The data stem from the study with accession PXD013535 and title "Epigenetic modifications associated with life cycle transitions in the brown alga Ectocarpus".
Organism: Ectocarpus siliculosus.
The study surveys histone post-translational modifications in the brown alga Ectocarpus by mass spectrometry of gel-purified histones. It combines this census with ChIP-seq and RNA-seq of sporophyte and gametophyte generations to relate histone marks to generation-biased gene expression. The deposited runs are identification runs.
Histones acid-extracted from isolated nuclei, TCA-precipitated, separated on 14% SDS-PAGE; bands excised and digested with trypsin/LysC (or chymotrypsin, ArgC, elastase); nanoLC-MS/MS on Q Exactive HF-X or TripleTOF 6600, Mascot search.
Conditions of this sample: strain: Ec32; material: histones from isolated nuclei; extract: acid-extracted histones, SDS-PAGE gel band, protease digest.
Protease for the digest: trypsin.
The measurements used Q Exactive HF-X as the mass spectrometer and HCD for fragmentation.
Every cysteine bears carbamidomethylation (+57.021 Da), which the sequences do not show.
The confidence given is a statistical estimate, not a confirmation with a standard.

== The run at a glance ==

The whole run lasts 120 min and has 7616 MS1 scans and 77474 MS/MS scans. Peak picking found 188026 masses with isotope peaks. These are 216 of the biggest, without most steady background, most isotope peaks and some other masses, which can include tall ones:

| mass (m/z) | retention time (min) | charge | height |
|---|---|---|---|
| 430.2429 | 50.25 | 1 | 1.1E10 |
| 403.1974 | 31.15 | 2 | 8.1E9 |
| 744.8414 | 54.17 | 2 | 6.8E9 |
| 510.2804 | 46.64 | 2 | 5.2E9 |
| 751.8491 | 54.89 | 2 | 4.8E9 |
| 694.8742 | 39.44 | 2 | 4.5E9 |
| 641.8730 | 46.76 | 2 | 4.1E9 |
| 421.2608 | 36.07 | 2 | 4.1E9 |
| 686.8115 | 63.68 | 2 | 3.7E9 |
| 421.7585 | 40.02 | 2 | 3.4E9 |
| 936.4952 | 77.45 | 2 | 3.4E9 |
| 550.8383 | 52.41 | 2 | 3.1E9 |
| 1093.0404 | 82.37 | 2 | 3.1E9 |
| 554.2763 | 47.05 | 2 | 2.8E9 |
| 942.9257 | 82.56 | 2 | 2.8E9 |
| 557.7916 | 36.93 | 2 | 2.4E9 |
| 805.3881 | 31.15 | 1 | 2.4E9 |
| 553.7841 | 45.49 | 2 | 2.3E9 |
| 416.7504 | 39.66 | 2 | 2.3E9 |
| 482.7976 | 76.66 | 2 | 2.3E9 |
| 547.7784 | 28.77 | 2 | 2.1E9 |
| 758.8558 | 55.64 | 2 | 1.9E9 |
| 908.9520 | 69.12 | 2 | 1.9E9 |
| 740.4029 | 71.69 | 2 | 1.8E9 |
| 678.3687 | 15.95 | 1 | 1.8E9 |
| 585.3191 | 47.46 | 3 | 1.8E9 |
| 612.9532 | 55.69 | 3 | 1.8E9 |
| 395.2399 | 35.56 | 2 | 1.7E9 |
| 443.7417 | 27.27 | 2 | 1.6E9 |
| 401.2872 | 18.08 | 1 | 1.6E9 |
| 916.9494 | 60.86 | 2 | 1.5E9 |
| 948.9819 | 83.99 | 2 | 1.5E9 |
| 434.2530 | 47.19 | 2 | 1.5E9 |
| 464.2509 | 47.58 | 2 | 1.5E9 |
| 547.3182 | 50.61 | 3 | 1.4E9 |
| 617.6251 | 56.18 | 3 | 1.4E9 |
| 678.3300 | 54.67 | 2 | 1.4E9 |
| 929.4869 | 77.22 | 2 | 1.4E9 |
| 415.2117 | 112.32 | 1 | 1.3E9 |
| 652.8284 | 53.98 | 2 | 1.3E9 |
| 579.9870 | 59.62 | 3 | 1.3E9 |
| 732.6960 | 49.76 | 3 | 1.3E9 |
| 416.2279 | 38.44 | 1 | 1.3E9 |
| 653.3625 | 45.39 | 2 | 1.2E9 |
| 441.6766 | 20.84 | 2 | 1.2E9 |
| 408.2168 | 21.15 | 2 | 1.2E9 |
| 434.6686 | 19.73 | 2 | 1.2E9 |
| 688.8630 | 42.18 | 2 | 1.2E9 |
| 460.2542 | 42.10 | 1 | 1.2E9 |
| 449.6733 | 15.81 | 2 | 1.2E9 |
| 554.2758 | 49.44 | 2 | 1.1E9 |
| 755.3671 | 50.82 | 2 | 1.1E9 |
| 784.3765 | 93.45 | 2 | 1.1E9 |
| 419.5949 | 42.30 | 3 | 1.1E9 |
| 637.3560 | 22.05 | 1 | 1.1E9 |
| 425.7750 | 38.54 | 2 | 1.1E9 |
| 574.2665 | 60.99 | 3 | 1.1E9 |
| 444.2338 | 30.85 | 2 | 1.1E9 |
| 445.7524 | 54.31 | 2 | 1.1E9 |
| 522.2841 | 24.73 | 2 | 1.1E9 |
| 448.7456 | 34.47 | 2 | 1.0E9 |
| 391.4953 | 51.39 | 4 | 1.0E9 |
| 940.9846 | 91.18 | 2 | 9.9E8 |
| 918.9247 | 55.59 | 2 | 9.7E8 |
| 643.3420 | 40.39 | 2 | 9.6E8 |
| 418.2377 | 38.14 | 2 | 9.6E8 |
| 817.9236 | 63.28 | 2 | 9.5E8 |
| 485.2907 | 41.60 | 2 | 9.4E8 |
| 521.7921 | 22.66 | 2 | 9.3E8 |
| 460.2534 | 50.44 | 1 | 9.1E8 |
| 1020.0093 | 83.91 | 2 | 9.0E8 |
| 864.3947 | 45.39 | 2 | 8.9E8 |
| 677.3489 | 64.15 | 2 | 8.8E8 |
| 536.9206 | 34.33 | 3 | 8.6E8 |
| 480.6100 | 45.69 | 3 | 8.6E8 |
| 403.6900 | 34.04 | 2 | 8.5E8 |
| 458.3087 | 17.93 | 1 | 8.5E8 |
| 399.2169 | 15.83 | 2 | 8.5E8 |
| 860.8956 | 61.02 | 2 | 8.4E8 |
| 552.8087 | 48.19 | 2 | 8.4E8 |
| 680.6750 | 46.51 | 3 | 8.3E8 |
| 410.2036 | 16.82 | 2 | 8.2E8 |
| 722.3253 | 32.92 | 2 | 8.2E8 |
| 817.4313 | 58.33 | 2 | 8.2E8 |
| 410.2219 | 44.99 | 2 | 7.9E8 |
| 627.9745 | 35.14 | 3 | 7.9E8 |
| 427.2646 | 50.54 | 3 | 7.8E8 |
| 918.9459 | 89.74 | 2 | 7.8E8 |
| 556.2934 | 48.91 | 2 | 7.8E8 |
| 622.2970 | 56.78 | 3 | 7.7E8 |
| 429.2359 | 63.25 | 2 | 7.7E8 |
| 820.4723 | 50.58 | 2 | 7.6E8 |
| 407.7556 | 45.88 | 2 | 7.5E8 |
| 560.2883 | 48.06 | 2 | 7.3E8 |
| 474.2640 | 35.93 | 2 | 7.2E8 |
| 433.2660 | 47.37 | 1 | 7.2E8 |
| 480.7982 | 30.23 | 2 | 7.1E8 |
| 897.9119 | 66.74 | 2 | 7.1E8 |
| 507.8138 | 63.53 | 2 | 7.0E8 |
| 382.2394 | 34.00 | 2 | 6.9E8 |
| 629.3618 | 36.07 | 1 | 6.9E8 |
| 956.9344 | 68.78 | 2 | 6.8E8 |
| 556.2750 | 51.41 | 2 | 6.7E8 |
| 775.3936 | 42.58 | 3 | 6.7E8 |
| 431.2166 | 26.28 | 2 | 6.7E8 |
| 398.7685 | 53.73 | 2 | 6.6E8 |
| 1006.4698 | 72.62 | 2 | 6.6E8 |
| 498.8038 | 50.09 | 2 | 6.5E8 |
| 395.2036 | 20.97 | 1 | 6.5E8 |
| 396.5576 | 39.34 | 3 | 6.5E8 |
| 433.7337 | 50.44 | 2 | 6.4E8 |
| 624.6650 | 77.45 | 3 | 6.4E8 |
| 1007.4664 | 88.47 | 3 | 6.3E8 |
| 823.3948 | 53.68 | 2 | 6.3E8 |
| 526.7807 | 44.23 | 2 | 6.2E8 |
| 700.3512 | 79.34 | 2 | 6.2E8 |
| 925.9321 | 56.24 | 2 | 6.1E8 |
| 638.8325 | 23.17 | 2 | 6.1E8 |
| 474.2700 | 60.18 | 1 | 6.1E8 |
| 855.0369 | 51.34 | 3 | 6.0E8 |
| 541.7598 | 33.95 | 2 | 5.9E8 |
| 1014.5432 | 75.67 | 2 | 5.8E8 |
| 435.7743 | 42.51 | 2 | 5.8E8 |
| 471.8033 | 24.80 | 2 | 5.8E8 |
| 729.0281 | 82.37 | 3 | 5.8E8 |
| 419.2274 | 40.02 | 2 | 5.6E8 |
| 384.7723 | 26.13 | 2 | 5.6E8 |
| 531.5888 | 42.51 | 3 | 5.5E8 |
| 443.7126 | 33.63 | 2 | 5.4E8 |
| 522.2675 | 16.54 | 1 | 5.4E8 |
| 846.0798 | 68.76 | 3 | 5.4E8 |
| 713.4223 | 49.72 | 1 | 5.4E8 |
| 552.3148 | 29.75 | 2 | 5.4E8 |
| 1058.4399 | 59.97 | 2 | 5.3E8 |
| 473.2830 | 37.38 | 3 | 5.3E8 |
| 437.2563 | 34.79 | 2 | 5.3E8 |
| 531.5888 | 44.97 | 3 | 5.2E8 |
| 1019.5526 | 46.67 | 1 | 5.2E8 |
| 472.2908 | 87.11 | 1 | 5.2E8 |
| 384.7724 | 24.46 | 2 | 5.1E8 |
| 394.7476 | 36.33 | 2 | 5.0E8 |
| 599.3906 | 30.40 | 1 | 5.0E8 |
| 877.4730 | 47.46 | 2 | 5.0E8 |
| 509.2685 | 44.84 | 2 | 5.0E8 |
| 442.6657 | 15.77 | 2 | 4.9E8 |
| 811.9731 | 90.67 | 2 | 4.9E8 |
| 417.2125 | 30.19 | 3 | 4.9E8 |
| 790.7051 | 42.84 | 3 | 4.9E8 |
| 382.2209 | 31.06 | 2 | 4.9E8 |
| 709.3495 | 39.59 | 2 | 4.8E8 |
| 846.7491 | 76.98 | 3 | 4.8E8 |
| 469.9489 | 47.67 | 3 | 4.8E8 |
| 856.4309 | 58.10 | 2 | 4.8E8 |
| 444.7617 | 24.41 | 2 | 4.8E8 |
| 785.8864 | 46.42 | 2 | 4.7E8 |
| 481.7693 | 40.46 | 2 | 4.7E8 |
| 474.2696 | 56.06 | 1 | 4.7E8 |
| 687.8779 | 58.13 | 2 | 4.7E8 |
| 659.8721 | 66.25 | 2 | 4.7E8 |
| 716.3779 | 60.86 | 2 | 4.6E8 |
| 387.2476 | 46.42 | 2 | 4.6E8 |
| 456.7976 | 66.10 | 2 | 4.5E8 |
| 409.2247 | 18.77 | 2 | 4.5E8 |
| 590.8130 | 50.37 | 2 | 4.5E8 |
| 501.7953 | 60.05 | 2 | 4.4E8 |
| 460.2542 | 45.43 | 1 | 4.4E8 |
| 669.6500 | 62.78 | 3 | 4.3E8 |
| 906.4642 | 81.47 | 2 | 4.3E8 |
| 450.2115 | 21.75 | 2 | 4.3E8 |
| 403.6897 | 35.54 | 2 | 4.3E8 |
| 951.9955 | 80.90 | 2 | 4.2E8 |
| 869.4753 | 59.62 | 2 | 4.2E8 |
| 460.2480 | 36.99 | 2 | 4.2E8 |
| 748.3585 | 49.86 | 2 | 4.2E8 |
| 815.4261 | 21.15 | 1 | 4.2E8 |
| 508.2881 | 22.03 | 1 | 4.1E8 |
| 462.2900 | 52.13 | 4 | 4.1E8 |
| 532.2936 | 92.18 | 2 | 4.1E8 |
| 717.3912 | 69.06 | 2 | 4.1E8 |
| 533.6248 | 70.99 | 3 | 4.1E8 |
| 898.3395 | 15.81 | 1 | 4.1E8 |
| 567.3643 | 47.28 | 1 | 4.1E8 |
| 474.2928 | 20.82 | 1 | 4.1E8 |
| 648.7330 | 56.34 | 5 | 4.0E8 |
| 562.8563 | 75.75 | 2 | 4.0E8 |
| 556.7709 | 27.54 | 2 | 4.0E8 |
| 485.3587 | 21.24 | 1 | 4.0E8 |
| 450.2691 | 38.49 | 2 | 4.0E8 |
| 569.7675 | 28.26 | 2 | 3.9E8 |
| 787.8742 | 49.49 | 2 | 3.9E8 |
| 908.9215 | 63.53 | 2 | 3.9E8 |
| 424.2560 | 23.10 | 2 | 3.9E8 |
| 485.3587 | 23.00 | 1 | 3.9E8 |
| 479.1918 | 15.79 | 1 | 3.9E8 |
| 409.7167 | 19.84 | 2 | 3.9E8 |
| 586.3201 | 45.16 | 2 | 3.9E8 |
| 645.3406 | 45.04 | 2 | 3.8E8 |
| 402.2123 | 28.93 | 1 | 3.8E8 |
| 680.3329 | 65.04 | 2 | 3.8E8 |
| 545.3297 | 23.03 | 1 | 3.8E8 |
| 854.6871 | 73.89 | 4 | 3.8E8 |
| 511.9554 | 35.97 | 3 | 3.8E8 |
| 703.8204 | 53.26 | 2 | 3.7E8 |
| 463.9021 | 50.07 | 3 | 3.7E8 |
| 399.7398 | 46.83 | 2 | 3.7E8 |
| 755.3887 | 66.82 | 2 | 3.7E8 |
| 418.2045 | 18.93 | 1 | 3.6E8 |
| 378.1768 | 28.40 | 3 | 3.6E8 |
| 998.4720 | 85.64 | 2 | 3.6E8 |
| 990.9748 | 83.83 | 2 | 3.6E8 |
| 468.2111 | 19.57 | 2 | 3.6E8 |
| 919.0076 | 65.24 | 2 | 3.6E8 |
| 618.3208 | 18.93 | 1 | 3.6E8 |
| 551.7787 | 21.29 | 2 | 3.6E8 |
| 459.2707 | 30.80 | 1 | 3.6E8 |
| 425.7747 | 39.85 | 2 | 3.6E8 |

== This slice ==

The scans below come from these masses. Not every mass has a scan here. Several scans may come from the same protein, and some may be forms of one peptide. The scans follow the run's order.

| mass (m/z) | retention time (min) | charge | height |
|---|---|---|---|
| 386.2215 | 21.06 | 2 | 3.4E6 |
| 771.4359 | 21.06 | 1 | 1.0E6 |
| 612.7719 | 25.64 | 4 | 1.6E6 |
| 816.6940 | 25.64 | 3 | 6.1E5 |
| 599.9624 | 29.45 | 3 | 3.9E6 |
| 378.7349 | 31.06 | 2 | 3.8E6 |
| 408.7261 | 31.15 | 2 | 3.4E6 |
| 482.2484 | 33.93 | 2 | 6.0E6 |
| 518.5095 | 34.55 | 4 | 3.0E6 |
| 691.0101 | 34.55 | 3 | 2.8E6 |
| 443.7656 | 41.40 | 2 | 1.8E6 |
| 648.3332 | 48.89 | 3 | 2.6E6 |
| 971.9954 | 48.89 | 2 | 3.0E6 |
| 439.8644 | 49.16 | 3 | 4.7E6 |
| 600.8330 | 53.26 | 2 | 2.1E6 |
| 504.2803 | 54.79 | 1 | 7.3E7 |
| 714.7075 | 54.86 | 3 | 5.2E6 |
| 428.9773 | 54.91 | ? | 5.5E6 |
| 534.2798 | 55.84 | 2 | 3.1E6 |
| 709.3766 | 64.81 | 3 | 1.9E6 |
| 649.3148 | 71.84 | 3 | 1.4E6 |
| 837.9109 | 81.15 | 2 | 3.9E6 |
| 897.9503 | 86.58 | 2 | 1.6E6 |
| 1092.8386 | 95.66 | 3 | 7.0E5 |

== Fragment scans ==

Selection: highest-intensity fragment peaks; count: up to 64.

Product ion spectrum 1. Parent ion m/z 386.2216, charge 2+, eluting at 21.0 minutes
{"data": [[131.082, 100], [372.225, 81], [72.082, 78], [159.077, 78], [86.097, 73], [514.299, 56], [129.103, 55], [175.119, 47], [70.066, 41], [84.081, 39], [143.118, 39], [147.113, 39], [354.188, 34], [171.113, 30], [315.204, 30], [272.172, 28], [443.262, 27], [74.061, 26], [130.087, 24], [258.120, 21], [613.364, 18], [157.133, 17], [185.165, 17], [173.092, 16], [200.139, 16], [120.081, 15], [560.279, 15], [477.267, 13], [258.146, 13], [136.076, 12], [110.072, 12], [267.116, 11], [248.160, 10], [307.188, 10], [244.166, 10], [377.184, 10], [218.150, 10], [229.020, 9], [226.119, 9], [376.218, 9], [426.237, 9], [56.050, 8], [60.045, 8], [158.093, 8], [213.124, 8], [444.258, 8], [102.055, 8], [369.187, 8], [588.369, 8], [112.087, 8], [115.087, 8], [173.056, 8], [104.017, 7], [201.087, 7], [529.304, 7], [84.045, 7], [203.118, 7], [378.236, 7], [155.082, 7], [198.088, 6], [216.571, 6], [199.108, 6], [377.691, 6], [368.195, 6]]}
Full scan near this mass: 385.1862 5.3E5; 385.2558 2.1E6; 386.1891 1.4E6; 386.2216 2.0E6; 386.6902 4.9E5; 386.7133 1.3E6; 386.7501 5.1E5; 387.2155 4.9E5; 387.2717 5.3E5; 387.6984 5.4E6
Fragment assignments:
147.113 → y1
218.150 → y2
372.225 → y4
443.262 → y5
514.299 → y6
613.364 → y7
307.188 → y7 2+
159.077 → b2
258.146 → b3
129.103 → y1-H2O
130.087 → y1-NH3
200.139 → y2-H2O
426.237 → y5-NH3
60.045 → a1
131.082 → a2
143.118 → internal AV-CO
155.082 → internal PG
171.113 → internal AV
226.119 → internal APG
70.066 → imm(P)
72.082 → imm(V)
84.081 → imm(K-NH3)
Top hit: SAVAAPGAK
Certainty: 0.99
Close rivals: none close
Source protein: CRAL-TRIO domain-containing protein (Esi_0188_0023, D7FPB8)

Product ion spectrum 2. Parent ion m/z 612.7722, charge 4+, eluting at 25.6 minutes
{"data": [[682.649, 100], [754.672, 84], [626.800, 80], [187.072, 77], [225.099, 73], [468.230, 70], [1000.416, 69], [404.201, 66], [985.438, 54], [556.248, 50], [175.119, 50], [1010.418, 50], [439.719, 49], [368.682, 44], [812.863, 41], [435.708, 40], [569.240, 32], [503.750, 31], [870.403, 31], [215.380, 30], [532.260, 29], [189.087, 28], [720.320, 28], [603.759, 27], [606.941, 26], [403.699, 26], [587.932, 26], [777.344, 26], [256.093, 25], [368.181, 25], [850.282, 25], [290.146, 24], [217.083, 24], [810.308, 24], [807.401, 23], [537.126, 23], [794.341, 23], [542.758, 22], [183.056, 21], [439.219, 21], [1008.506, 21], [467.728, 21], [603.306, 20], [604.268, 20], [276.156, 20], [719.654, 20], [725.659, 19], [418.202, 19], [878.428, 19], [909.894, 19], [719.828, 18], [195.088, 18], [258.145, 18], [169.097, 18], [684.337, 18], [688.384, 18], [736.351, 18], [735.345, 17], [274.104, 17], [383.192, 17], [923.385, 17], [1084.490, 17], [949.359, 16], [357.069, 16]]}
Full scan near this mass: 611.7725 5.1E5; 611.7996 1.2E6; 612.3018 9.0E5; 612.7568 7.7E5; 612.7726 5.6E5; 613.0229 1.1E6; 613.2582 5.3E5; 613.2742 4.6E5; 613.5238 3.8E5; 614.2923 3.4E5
Fragment assignments:
175.119 → y1
290.146 → y2
556.248 → y4
684.337 → y5
870.403 → y7
435.708 → y7 2+
985.438 → y8
1084.490 → y9
542.758 → y9 2+
626.800 → y11 2+
418.202 → y11 3+
719.828 → y13 2+
777.344 → y14 2+
812.863 → y15 2+
587.932 → y16 3+
909.894 → y17 2+
606.941 → y17 3+
682.649 → y20 3+
725.659 → y21 3+
754.672 → y22 3+
187.072 → b2
274.104 → b3
1010.418 → b11
720.320 → b22 3+
256.093 → b3-H2O
169.097 → internal PA
189.087 → internal ES-CO
195.088 → internal GH
217.083 → internal ES
258.145 → internal EK
383.192 → internal PAVD
Top hit: GESEGGLGHADGEPAVDGEKHEDR
Certainty: 0.99
Close rivals: none close
Source protein: CRAL-TRIO domain-containing protein (Esi_0188_0023, D7FPB8)

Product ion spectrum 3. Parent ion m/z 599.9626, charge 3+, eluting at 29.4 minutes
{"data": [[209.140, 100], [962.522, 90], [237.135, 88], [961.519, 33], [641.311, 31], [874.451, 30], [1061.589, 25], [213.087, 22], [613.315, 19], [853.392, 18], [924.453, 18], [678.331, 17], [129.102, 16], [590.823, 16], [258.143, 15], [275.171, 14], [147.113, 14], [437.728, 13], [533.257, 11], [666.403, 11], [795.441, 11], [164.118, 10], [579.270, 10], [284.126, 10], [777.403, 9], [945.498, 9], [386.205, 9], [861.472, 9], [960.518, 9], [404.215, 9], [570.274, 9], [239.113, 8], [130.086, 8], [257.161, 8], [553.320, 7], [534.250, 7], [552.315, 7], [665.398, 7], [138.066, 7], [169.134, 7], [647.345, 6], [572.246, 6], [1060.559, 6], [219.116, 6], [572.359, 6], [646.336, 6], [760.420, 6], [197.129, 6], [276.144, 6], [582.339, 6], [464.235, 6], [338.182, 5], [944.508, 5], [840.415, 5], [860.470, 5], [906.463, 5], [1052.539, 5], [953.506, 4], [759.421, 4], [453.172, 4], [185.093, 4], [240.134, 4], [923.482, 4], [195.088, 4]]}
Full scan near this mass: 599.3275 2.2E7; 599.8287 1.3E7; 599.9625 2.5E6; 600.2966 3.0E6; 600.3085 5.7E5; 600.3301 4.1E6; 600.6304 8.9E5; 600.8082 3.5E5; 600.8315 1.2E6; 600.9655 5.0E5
Fragment assignments: none made
Top hit: no reliable match
Some peaks fit a peptide that may have been co-isolated: HVTTLIEEQK (2+), giving y1 147.113, b2 237.135, y2 275.171, b3 338.182, y3 404.215, y4 533.257, b5 552.315, y5 646.336, b6 665.398, y6 759.421, y7 860.470, b8 923.482, y8 961.519

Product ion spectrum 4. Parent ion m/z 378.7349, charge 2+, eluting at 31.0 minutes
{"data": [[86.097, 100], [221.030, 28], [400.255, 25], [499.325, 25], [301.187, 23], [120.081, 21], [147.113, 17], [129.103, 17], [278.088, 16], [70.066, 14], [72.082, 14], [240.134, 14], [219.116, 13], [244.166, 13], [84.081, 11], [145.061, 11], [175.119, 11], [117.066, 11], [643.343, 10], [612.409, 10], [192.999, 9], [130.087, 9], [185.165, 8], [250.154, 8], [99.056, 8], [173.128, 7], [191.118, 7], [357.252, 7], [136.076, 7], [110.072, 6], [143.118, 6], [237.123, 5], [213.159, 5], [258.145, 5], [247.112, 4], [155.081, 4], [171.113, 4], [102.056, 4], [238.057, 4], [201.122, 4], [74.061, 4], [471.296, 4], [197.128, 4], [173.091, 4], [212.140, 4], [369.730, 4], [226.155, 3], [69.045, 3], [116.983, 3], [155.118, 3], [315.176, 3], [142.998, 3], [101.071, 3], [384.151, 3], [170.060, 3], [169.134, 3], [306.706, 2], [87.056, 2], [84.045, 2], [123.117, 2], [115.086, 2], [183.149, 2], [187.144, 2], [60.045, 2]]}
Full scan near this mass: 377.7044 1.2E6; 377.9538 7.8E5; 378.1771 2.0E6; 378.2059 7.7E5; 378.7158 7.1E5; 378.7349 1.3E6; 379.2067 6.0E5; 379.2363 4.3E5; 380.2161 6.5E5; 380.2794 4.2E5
Fragment assignments:
147.113 → y1
244.166 → y2
301.187 → y3
400.255 → y4
499.325 → y5
612.409 → y6
306.706 → y6 2+
145.061 → b2
258.145 → b3
129.103 → y1-H2O
130.087 → y1-NH3
226.155 → y2-H2O
240.134 → b3-H2O
117.066 → a2
369.730 → prec-H2O 2+
155.081 → internal GP
173.128 → internal SL-CO
185.165 → internal LV-CO
201.122 → internal SL
213.159 → internal LV
60.045 → imm(S)
70.066 → imm(P)
72.082 → imm(V)
84.081 → imm(K-NH3)
86.097 → imm(L/I)
Top hit: GSLVVGPK
Certainty: 0.99
Close rivals: none close
Source protein: Polymer-forming cytoskeletal protein (Esi_0411_0005, D7G0L1)

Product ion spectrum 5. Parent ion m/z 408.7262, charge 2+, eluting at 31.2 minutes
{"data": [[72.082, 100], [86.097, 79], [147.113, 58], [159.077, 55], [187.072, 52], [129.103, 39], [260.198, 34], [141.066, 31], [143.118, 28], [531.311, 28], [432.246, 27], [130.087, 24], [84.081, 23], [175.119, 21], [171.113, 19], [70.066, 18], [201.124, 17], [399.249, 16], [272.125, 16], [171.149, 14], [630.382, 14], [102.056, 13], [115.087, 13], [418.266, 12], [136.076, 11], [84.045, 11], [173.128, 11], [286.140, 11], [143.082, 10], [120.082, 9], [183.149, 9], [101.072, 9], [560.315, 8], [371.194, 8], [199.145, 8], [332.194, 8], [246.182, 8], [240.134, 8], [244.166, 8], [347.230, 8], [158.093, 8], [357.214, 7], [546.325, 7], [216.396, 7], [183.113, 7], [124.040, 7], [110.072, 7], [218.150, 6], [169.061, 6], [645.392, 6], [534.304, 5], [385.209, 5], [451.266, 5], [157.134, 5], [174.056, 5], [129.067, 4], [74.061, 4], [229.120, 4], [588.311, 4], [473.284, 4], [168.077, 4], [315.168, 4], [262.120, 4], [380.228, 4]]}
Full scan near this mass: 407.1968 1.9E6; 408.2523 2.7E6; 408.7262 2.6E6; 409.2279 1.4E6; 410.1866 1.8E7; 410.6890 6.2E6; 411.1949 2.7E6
Fragment assignments:
147.113 → y1
260.198 → y2
432.246 → y4
531.311 → y5
630.382 → y6
187.072 → b2
286.140 → b3
385.209 → b4
129.103 → y1-H2O
130.087 → y1-NH3
357.214 → y3-H2O
169.061 → b2-H2O
159.077 → a2
171.149 → internal VV-CO
199.145 → internal VV
201.124 → internal EV-CO
229.120 → internal EV
272.125 → internal VGD
371.194 → internal VVGD
72.082 → imm(V)
84.045 → imm(E-H2O)
84.081 → imm(K-NH3)
86.097 → imm(L/I)
102.056 → imm(E)
Top hit: GEVVGDLK
Certainty: 0.75
Close rivals: none close
Source protein: Polymer-forming cytoskeletal protein (Esi_0411_0005, D7G0L1), if the peptide is right

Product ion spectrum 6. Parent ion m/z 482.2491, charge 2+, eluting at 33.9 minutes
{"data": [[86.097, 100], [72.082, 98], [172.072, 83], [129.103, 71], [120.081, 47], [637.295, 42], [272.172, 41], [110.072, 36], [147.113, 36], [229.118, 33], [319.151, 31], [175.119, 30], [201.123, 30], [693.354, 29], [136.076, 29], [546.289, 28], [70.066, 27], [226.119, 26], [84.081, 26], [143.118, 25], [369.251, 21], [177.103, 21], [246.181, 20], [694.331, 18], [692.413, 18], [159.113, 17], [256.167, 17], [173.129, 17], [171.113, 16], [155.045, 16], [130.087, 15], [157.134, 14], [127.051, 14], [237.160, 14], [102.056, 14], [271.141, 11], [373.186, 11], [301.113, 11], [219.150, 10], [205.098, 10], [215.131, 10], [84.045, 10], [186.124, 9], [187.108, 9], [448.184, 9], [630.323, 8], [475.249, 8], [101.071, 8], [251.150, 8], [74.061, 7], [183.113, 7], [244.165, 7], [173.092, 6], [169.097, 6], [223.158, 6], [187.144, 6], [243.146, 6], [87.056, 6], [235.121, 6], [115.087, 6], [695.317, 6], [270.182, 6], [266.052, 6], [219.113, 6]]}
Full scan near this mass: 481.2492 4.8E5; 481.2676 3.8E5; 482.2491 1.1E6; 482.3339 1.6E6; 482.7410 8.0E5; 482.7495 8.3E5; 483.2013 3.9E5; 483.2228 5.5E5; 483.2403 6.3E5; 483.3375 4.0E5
Fragment assignments:
147.113 → y1
246.181 → y2
475.249 → y4
546.289 → y5
693.354 → y6
172.072 → b2
271.141 → b3
129.103 → y1-H2O
130.087 → y1-NH3
155.045 → b2-NH3
243.146 → a3
301.113 → internal AND
448.184 → internal FAND
72.082 → imm(V)
84.081 → imm(K-NH3)
87.056 → imm(N)
120.081 → imm(F)
Top hit: GNVFANDVK
Certainty: 0.99
Close rivals: none close
Source protein: Polymer-forming cytoskeletal protein (Esi_0411_0005, D7G0L1)

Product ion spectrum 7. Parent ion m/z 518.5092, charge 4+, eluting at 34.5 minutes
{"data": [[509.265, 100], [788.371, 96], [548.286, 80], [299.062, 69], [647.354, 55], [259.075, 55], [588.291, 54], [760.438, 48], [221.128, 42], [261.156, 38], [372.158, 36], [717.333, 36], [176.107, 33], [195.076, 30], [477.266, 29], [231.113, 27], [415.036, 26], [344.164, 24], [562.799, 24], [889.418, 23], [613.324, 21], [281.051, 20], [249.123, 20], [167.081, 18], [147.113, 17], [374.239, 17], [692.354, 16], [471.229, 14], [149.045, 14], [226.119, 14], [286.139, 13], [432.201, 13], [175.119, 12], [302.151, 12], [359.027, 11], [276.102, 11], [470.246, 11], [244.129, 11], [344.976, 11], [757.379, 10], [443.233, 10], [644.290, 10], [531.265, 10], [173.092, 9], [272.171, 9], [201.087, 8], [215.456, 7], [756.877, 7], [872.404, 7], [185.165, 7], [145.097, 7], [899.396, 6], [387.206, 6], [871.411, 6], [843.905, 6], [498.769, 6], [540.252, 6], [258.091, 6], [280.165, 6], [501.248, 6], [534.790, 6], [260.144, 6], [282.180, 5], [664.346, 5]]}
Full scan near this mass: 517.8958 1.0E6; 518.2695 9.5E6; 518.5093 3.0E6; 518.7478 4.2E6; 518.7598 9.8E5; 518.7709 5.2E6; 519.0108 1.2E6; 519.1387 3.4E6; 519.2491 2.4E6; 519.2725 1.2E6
Fragment assignments:
175.119 → y1
498.769 → y9 2+
562.799 → y11 2+
613.324 → y12 2+
692.354 → y14 2+
756.877 → y15 2+
843.905 → y17 2+
286.139 → b3
871.411 → b19-H2O 2+
757.379 → y15 2+ isotope
Top hit: DGLVSSEGTTGAGRPSLSSHR
Certainty: 0.90
Close rivals: none close
Source protein: CRAL-TRIO domain-containing protein (Esi_0188_0023, D7FPB8)

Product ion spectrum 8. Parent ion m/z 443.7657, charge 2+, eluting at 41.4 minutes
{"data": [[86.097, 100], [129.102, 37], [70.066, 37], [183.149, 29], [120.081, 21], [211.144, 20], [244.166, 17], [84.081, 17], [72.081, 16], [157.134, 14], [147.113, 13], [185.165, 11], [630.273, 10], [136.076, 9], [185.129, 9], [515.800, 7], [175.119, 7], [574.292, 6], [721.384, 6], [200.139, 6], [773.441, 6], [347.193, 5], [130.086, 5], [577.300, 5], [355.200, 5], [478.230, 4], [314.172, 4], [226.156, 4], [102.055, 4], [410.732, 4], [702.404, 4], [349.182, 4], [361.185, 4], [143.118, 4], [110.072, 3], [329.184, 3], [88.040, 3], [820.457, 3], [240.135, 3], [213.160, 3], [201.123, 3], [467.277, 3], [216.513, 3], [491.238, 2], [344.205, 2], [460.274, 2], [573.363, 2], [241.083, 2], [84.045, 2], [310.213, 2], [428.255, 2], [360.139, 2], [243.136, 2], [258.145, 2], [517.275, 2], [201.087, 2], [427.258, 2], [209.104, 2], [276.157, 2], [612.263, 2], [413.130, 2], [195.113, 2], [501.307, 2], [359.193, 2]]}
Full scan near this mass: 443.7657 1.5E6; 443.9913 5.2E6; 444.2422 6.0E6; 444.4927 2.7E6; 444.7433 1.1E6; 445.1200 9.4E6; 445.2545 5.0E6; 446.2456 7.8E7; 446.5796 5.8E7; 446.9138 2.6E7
Fragment assignments:
147.113 → y1
347.193 → y3
460.274 → y4
573.363 → y5
702.404 → y6
185.129 → b2
314.172 → b3
427.258 → b4
129.102 → y1-H2O
130.086 → y1-NH3
201.123 → y2-NH3
329.184 → y3-H2O
157.134 → a2
84.045 → imm(E-H2O)
84.081 → imm(K-NH3)
86.097 → imm(L/I)
102.055 → imm(E)
Top hit: ALEILEAK
Certainty: 0.75
Close rivals: none close
Probably mixed in: AKEEGDLPLVGYKEPK (4+), giving b2 200.139, y2 244.166, y4 501.307, b6 630.273, y6 721.384, y7 820.457

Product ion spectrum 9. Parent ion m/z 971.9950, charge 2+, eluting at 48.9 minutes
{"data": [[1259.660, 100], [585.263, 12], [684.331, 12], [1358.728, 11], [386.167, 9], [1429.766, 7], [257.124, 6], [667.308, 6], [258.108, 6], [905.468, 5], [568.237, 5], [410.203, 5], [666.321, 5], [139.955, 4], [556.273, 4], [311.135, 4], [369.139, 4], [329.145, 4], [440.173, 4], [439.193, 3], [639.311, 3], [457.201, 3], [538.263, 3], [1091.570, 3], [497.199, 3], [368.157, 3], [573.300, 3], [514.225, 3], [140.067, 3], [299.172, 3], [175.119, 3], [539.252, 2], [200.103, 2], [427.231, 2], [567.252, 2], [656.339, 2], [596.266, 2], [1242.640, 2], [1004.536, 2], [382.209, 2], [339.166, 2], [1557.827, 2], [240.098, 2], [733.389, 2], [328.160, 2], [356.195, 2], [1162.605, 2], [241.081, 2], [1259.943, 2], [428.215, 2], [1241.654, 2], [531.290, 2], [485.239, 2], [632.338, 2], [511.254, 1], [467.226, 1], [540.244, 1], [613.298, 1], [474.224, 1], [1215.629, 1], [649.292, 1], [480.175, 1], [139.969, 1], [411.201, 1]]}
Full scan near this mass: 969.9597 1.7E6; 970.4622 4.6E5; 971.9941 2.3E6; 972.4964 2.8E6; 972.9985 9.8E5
Fragment assignments:
175.119 → y1
531.290 → y5
632.338 → y6
733.389 → y7
905.468 → y9
1004.536 → y10
1091.570 → y11
1162.605 → y12
1259.660 → y13
1358.728 → y14
1429.766 → y15
1557.827 → y16
257.124 → b3
386.167 → b4
514.225 → b5
585.263 → b6
684.331 → b7
573.300 → y12-NH3 2+
1241.654 → y13-H2O
1242.640 → y13-NH3
240.098 → b3-NH3
368.157 → b4-H2O
369.139 → b4-NH3
497.199 → b5-NH3
567.252 → b6-H2O
568.237 → b6-NH3
666.321 → b7-H2O
667.308 → b7-NH3
656.339 → a7
200.103 → internal AQ
258.108 → internal QE
299.172 → internal QAV
311.135 → internal AQE-H2O
329.145 → internal AQE
428.215 → internal EQAV
457.201 → internal AQEQ
Top hit: GAQEQAVPASVTATTGAVER
Certainty: 0.99
Close rivals: none close
Source protein: CRAL-TRIO domain-containing protein (Esi_0188_0023, D7FPB8)

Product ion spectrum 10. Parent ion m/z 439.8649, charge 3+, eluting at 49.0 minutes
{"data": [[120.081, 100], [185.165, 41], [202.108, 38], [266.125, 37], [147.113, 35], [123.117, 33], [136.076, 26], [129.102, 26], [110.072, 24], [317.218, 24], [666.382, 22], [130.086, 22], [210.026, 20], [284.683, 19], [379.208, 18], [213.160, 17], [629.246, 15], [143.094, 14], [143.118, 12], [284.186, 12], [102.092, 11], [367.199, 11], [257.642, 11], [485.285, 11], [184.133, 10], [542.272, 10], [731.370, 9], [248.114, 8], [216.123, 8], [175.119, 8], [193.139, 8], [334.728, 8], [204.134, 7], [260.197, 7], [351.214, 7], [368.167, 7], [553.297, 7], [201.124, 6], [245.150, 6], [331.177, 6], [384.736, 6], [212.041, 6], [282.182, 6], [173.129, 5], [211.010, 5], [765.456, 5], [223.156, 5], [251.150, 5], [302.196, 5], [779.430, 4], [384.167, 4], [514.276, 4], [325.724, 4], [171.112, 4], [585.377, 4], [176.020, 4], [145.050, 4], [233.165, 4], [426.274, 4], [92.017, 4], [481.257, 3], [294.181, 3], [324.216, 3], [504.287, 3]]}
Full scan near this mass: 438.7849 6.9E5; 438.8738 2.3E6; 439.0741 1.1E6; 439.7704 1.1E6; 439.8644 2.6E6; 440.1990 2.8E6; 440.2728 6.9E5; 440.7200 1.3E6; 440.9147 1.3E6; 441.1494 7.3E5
Fragment assignments: none made
Top hit: none found

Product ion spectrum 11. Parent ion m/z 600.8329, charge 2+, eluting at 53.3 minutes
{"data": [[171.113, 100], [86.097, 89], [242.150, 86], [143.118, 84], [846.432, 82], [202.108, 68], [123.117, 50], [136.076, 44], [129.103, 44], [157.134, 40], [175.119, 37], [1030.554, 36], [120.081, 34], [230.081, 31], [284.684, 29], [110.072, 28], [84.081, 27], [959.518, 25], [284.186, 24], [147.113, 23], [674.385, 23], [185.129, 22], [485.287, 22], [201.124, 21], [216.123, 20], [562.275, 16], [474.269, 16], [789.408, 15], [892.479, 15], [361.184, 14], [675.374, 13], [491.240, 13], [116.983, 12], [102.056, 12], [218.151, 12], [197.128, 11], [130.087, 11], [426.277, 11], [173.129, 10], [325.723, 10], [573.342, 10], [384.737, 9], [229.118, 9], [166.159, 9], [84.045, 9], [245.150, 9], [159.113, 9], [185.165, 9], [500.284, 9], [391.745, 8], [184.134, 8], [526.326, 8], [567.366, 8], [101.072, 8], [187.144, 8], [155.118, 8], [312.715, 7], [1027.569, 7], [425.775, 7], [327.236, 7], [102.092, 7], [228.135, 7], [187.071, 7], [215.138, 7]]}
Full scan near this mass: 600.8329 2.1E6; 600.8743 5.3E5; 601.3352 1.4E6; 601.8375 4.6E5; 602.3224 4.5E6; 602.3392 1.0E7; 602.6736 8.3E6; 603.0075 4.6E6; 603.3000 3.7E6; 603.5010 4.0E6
Fragment assignments:
175.119 → y1
361.184 → y3
474.269 → y4
573.342 → y5
674.385 → y6
789.408 → y7
846.432 → y8
959.518 → y9
1030.554 → y10
171.113 → b2
242.150 → b3
143.118 → a2
157.134 → internal AL-CO
173.129 → internal TV-CO
185.129 → internal AL
187.071 → internal GE
201.124 → internal TV
84.045 → imm(E-H2O)
86.097 → imm(L/I)
102.056 → imm(E)
Top hit: AVALGDTVIGER
Certainty: 0.99
Close rivals: none close
Source protein: CRAL-TRIO domain-containing protein (Esi_0188_0023, D7FPB8)

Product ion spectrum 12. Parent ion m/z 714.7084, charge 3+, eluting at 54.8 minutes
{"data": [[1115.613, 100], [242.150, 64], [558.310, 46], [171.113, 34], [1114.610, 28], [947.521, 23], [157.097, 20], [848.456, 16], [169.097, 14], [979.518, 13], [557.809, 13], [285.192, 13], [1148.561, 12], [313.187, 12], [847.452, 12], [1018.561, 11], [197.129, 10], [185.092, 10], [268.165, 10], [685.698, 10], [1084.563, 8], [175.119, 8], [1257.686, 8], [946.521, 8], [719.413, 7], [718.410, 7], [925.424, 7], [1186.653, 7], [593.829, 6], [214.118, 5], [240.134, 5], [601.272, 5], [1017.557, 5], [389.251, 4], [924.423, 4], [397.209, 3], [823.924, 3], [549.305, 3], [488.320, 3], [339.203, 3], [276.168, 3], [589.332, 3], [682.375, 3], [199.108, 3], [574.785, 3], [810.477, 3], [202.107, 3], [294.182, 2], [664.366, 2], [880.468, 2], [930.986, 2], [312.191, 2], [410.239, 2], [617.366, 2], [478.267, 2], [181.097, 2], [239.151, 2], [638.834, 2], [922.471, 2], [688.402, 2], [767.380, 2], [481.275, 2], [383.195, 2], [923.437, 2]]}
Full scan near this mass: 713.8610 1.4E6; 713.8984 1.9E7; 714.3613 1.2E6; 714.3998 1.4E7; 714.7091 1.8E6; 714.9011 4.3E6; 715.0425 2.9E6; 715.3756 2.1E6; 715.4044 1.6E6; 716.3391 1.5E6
Fragment assignments:
175.119 → y1
389.251 → y3
589.332 → y5
688.402 → y6
922.471 → y8
1148.561 → y10
574.785 → y10 2+
638.834 → y11 2+
767.380 → y13 2+
823.924 → y14 2+
880.468 → y15 2+
930.986 → y16 2+
979.518 → y17 2+
685.698 → y18 3+
185.092 → b2
383.195 → b4
1084.563 → y10-CH4SO
947.521 → y17-CH4SO 2+
478.267 → b5-H2O
848.456 → b8-H2O
157.097 → a2
Top hit: SPPTLLEQKPESM[+15.9949]VAETLR
Certainty: 0.99
Close rivals: none close
Source protein: Polymer-forming cytoskeletal protein (Esi_0411_0005, D7G0L1)

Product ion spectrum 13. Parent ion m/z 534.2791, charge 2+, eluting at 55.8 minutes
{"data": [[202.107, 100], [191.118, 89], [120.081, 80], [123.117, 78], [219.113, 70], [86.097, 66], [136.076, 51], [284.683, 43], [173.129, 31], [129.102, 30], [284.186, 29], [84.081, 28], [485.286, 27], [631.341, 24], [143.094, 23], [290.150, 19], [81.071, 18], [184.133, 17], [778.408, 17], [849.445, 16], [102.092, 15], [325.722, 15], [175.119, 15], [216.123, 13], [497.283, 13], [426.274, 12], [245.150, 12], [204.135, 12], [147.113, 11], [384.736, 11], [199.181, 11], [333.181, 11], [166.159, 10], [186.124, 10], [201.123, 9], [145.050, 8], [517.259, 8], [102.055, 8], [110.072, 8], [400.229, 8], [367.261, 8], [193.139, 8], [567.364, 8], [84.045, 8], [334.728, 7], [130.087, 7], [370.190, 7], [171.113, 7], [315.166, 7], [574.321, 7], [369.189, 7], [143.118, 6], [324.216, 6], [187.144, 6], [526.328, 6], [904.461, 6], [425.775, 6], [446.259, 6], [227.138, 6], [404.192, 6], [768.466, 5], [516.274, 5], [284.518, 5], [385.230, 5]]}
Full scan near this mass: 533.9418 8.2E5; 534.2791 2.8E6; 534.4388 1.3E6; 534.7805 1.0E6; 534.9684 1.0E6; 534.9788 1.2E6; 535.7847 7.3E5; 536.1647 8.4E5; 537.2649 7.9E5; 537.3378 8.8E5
Fragment assignments:
147.113 → y1
204.135 → y2
333.181 → y3
446.259 → y4
574.321 → y6
631.341 → y7
778.408 → y8
849.445 → y9
219.113 → b2
290.150 → b3
129.102 → y1-H2O
130.087 → y1-NH3
186.124 → y2-H2O
315.166 → y3-H2O
191.118 → a2
84.045 → imm(E-H2O)
84.081 → imm(K-NH3)
86.097 → imm(L/I)
102.055 → imm(E)
120.081 → imm(F)
Top hit: AFAFGGAIEGK
Certainty: 0.99
Close rivals: none close
Source protein: CRAL-TRIO domain-containing protein (Esi_0188_0023, D7FPB8)

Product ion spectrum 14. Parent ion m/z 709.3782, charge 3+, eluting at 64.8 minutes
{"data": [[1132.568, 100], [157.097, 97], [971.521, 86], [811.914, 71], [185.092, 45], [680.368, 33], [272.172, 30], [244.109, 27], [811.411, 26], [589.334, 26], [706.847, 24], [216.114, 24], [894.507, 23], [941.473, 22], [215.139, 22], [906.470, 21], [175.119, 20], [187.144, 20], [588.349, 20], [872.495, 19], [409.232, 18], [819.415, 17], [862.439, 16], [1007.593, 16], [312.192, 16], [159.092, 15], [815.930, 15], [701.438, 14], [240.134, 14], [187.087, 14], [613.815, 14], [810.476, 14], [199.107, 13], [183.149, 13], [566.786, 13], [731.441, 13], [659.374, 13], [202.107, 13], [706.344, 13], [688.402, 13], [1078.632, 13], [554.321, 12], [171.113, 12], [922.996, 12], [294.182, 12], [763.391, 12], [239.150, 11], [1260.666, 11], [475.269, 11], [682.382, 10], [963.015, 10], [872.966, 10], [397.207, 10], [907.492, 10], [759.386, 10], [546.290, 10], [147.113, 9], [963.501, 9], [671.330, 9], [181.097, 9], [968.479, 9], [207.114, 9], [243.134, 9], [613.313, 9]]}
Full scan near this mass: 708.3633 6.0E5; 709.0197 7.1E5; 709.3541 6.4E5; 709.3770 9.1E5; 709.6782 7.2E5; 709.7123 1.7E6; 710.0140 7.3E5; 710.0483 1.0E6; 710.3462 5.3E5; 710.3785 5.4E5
Against scan 12, the neutral mass is about 15.99 Da lighter. The peaks in common include scan 12's b2, y1, y5 and y6. Moved by the same mass, divided by the ion's charge: that scan's y8 to 906.470, y10 to 1132.568, y10 2+ to 566.786, y13 2+ to 759.386, y14 2+ to 815.930.
Fragment assignments:
175.119 → y1
589.334 → y5
688.402 → y6
906.470 → y8
1132.568 → y10
566.786 → y10 2+
1260.666 → y11
759.386 → y13 2+
815.930 → y14 2+
922.996 → y16 2+
971.521 → y17 2+
680.368 → y18 3+
185.092 → b2
963.015 → y17-NH3 2+
157.097 → a2
294.182 → internal PTL-H2O
312.192 → internal PTL
554.321 → internal PTLLE
682.382 → internal PTLLEQ
Top hit: SPPTLLEQKPESMVAETLR
Certainty: 0.99
Close rivals: none close
Source protein: Polymer-forming cytoskeletal protein (Esi_0411_0005, D7G0L1)

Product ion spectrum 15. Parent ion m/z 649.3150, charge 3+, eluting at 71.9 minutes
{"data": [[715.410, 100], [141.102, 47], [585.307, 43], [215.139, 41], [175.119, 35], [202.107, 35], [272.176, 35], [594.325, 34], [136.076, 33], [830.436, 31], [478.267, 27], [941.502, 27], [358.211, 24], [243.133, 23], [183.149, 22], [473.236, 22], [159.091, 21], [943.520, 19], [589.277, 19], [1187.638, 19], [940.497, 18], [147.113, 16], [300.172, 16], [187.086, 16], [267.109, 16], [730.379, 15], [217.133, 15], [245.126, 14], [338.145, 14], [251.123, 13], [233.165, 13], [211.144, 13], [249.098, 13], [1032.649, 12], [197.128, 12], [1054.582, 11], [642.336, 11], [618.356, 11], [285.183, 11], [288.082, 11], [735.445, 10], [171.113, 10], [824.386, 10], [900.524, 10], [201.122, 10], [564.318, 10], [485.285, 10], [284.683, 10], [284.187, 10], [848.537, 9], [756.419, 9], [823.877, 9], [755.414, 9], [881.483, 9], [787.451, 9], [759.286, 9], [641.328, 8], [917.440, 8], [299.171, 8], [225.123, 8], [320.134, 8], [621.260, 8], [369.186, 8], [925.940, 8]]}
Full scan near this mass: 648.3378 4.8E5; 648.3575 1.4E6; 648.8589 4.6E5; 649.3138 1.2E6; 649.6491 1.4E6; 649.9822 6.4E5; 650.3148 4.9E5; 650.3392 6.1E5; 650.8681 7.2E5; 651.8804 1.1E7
Fragment assignments:
175.119 → y1
618.356 → y5
715.410 → y6
358.211 → y6 2+
830.436 → y7
943.520 → y8
1187.638 → y10
594.325 → y10 2+
823.877 → y15 2+
300.172 → b2
759.286 → b7
272.176 → a2
288.082 → internal GDD
473.236 → internal DPFL
159.091 → imm(W)
824.386 → y15 2+ isotope
Top hit: LWGDDGDPFLDPSEVKR
Certainty: 0.90
Close rivals: none close
Source protein: CRAL-TRIO domain-containing protein (Esi_0188_0023, D7FPB8)

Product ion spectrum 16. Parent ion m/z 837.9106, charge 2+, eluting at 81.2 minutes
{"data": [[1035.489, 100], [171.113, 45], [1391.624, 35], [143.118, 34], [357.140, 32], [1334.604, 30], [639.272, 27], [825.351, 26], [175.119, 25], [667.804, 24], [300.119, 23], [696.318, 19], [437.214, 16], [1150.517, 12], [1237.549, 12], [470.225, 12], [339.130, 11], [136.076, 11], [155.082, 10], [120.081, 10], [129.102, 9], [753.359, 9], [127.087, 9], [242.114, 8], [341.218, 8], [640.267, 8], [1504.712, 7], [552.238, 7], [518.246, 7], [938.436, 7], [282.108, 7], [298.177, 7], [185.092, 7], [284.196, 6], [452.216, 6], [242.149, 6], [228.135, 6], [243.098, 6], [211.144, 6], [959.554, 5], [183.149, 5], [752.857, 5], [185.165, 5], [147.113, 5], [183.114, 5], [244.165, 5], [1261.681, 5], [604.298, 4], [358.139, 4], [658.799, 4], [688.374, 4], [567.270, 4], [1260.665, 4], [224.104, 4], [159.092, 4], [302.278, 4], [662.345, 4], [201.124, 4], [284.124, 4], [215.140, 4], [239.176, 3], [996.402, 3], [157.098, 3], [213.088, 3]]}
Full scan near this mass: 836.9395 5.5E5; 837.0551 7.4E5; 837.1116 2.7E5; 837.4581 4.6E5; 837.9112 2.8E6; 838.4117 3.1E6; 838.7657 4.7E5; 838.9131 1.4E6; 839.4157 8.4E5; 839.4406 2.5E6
Fragment assignments:
175.119 → y1
437.214 → y3
552.238 → y4
639.272 → y5
825.351 → y6
938.436 → y7
1035.489 → y8
518.246 → y8 2+
1150.517 → y9
1237.549 → y10
1334.604 → y11
667.804 → y11 2+
1391.624 → y12
696.318 → y12 2+
1504.712 → y13
752.857 → y13 2+
171.113 → b2
284.196 → b3
341.218 → b4
658.799 → y11-H2O 2+
143.118 → a2
127.087 → internal GP-CO
155.082 → internal GP
157.098 → internal PS-CO
183.149 → internal PL-CO
185.092 → internal PS
211.144 → internal PL
213.088 → internal DP
224.104 → internal GPS-H2O
242.114 → internal GPS
282.108 → internal PSD-H2O
300.119 → internal PSD
357.140 → internal GPSD
120.081 → imm(F)
159.092 → imm(W)
753.359 → y13 2+ isotope
Top hit: AVIGPSDPLWSDFDR
Certainty: 0.99
Close rivals: none close
Source protein: CRAL-TRIO domain-containing protein (Esi_0188_0023, D7FPB8)

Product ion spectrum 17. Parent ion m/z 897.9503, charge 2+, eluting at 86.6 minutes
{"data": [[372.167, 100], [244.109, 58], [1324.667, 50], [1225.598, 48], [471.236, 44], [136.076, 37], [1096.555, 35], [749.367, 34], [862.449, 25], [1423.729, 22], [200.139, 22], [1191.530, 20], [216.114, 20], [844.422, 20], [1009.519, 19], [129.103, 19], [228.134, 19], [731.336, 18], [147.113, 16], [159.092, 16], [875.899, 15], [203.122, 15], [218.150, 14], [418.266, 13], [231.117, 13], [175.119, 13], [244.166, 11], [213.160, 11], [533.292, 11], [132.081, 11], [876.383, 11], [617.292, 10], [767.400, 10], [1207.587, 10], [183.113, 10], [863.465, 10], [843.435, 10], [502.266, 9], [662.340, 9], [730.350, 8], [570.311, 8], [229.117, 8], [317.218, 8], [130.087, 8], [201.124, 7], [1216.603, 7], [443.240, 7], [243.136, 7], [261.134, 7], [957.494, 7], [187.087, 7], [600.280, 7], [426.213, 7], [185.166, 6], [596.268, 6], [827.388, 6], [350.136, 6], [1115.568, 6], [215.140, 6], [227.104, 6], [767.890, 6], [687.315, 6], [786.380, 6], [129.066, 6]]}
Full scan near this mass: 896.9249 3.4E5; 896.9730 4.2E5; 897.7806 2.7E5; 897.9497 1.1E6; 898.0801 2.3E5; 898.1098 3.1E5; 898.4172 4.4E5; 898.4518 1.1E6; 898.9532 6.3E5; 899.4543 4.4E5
Fragment assignments:
147.113 → y1
218.150 → y2
317.218 → y3
418.266 → y4
533.292 → y5
662.340 → y6
749.367 → y7
862.449 → y8
1009.519 → y9
1096.555 → y10
1225.598 → y11
1324.667 → y12
1423.729 → y13
244.109 → b2
372.167 → b3
471.236 → b4
570.311 → b5
786.380 → b7
129.103 → y1-H2O
130.087 → y1-NH3
200.139 → y2-H2O
201.124 → y2-NH3
1207.587 → y11-H2O
767.400 → y14-H2O 2+
767.890 → y14-NH3 2+
216.114 → a2
443.240 → a4
228.134 → internal QV
229.117 → internal VE
159.092 → imm(W)
Top hit: GWQVVESFLSEDTVAK
Certainty: 0.99
Close rivals: none close
Source protein: CRAL-TRIO domain-containing protein (Esi_0188_0023, D7FPB8)

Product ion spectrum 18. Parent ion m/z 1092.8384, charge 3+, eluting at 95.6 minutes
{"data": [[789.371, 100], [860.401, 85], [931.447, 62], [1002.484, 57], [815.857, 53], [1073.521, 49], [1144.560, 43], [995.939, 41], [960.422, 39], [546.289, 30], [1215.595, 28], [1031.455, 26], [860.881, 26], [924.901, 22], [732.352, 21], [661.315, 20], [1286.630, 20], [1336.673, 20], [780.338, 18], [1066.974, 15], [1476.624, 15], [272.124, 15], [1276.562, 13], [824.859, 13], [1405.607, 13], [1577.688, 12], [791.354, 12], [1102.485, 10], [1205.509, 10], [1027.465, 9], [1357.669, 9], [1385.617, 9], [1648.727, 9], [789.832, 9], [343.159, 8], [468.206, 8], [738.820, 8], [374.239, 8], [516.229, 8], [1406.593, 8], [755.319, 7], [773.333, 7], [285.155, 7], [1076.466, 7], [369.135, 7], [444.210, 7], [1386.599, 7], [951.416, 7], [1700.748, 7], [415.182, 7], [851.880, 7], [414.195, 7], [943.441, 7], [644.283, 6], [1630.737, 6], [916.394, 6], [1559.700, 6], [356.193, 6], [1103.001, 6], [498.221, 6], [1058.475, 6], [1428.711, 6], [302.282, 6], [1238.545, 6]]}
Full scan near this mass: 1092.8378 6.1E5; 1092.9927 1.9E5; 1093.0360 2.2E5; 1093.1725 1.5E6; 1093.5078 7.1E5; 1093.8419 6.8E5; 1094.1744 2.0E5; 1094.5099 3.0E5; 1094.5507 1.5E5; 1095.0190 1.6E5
Fragment assignments:
374.239 → y3
546.289 → y5
661.315 → y6
732.352 → y7
789.371 → y8
860.401 → y9
931.447 → y10
1002.484 → y11
1073.521 → y12
1144.560 → y13
1215.595 → y14
1286.630 → y15
1357.669 → y16
1428.711 → y17
415.182 → b4
516.229 → b5
1076.466 → b11
1205.509 → b12
1276.562 → b13
1405.607 → b14
1476.624 → b15
1577.688 → b16
1648.727 → b17
644.283 → y6-NH3
498.221 → b5-H2O
773.333 → b8-H2O
943.441 → b10-H2O
1058.475 → b11-H2O
272.124 → internal AEA
285.155 → internal AAAA
343.159 → internal DQV
Top hit: EGVETSSTGLDEAEATAAEAAAAAAAAAGADGDQVK
Certainty: 0.98
Close rivals: none close
Source protein: CRAL-TRIO domain-containing protein (Esi_0188_0023, D7FPB8)

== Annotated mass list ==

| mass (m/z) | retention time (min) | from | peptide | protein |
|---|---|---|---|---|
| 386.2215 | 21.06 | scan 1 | SAVAAPGAK | CRAL-TRIO domain-containing protein (D7FPB8) |
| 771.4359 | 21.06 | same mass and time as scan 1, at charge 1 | SAVAAPGAK | CRAL-TRIO domain-containing protein (D7FPB8) |
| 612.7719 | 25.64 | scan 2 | GESEGGLGHADGEPAVDGEKHEDR | CRAL-TRIO domain-containing protein (D7FPB8) |
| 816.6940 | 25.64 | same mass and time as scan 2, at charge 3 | GESEGGLGHADGEPAVDGEKHEDR | CRAL-TRIO domain-containing protein (D7FPB8) |
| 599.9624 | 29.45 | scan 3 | unassigned | - |
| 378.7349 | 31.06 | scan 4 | GSLVVGPK | Polymer-forming cytoskeletal protein (D7G0L1) |
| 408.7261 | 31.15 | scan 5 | GEVVGDLK (uncertain) | Polymer-forming cytoskeletal protein (D7G0L1), if the peptide is right |
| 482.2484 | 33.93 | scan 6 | GNVFANDVK | Polymer-forming cytoskeletal protein (D7G0L1) |
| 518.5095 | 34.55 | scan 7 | DGLVSSEGTTGAGRPSLSSHR | CRAL-TRIO domain-containing protein (D7FPB8) |
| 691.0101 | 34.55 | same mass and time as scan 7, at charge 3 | DGLVSSEGTTGAGRPSLSSHR | CRAL-TRIO domain-containing protein (D7FPB8) |
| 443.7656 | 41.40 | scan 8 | ALEILEAK (uncertain) | - |
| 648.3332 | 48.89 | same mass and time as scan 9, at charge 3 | GAQEQAVPASVTATTGAVER | CRAL-TRIO domain-containing protein (D7FPB8) |
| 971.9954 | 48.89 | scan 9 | GAQEQAVPASVTATTGAVER | CRAL-TRIO domain-containing protein (D7FPB8) |
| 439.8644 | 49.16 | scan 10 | unassigned | - |
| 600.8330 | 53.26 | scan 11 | AVALGDTVIGER | CRAL-TRIO domain-containing protein (D7FPB8) |
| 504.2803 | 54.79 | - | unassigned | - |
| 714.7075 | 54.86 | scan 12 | SPPTLLEQKPESM[+15.9949]VAETLR | Polymer-forming cytoskeletal protein (D7G0L1) |
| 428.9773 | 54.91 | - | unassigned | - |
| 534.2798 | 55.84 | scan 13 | AFAFGGAIEGK | CRAL-TRIO domain-containing protein (D7FPB8) |
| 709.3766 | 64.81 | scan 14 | SPPTLLEQKPESMVAETLR | Polymer-forming cytoskeletal protein (D7G0L1) |
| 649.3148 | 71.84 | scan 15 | LWGDDGDPFLDPSEVKR | CRAL-TRIO domain-containing protein (D7FPB8) |
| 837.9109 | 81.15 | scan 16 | AVIGPSDPLWSDFDR | CRAL-TRIO domain-containing protein (D7FPB8) |
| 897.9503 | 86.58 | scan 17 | GWQVVESFLSEDTVAK | CRAL-TRIO domain-containing protein (D7FPB8) |
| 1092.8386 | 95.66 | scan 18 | EGVETSSTGLDEAEATAAEAAAAAAAAAGADGDQVK | CRAL-TRIO domain-containing protein (D7FPB8) |

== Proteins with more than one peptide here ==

- Scans 1, 2, 7, 9, 11, 13, 15, 16, 17 and 18: 10 peptides of CRAL-TRIO domain-containing protein (Esi_0188_0023, D7FPB8). These scans cover residues 111-146, 213-223, 544-559, 592-606, 610-626, 656-684, 737-760, 771-791 and 843-854 of its 908 residues.
- Scans 4, 6, 12 and 14: 3 peptides of Polymer-forming cytoskeletal protein (Esi_0411_0005, D7G0L1). These scans cover residues 82-100, 126-133 and 154-162 of its 210 residues. Scan 5 may belong here too.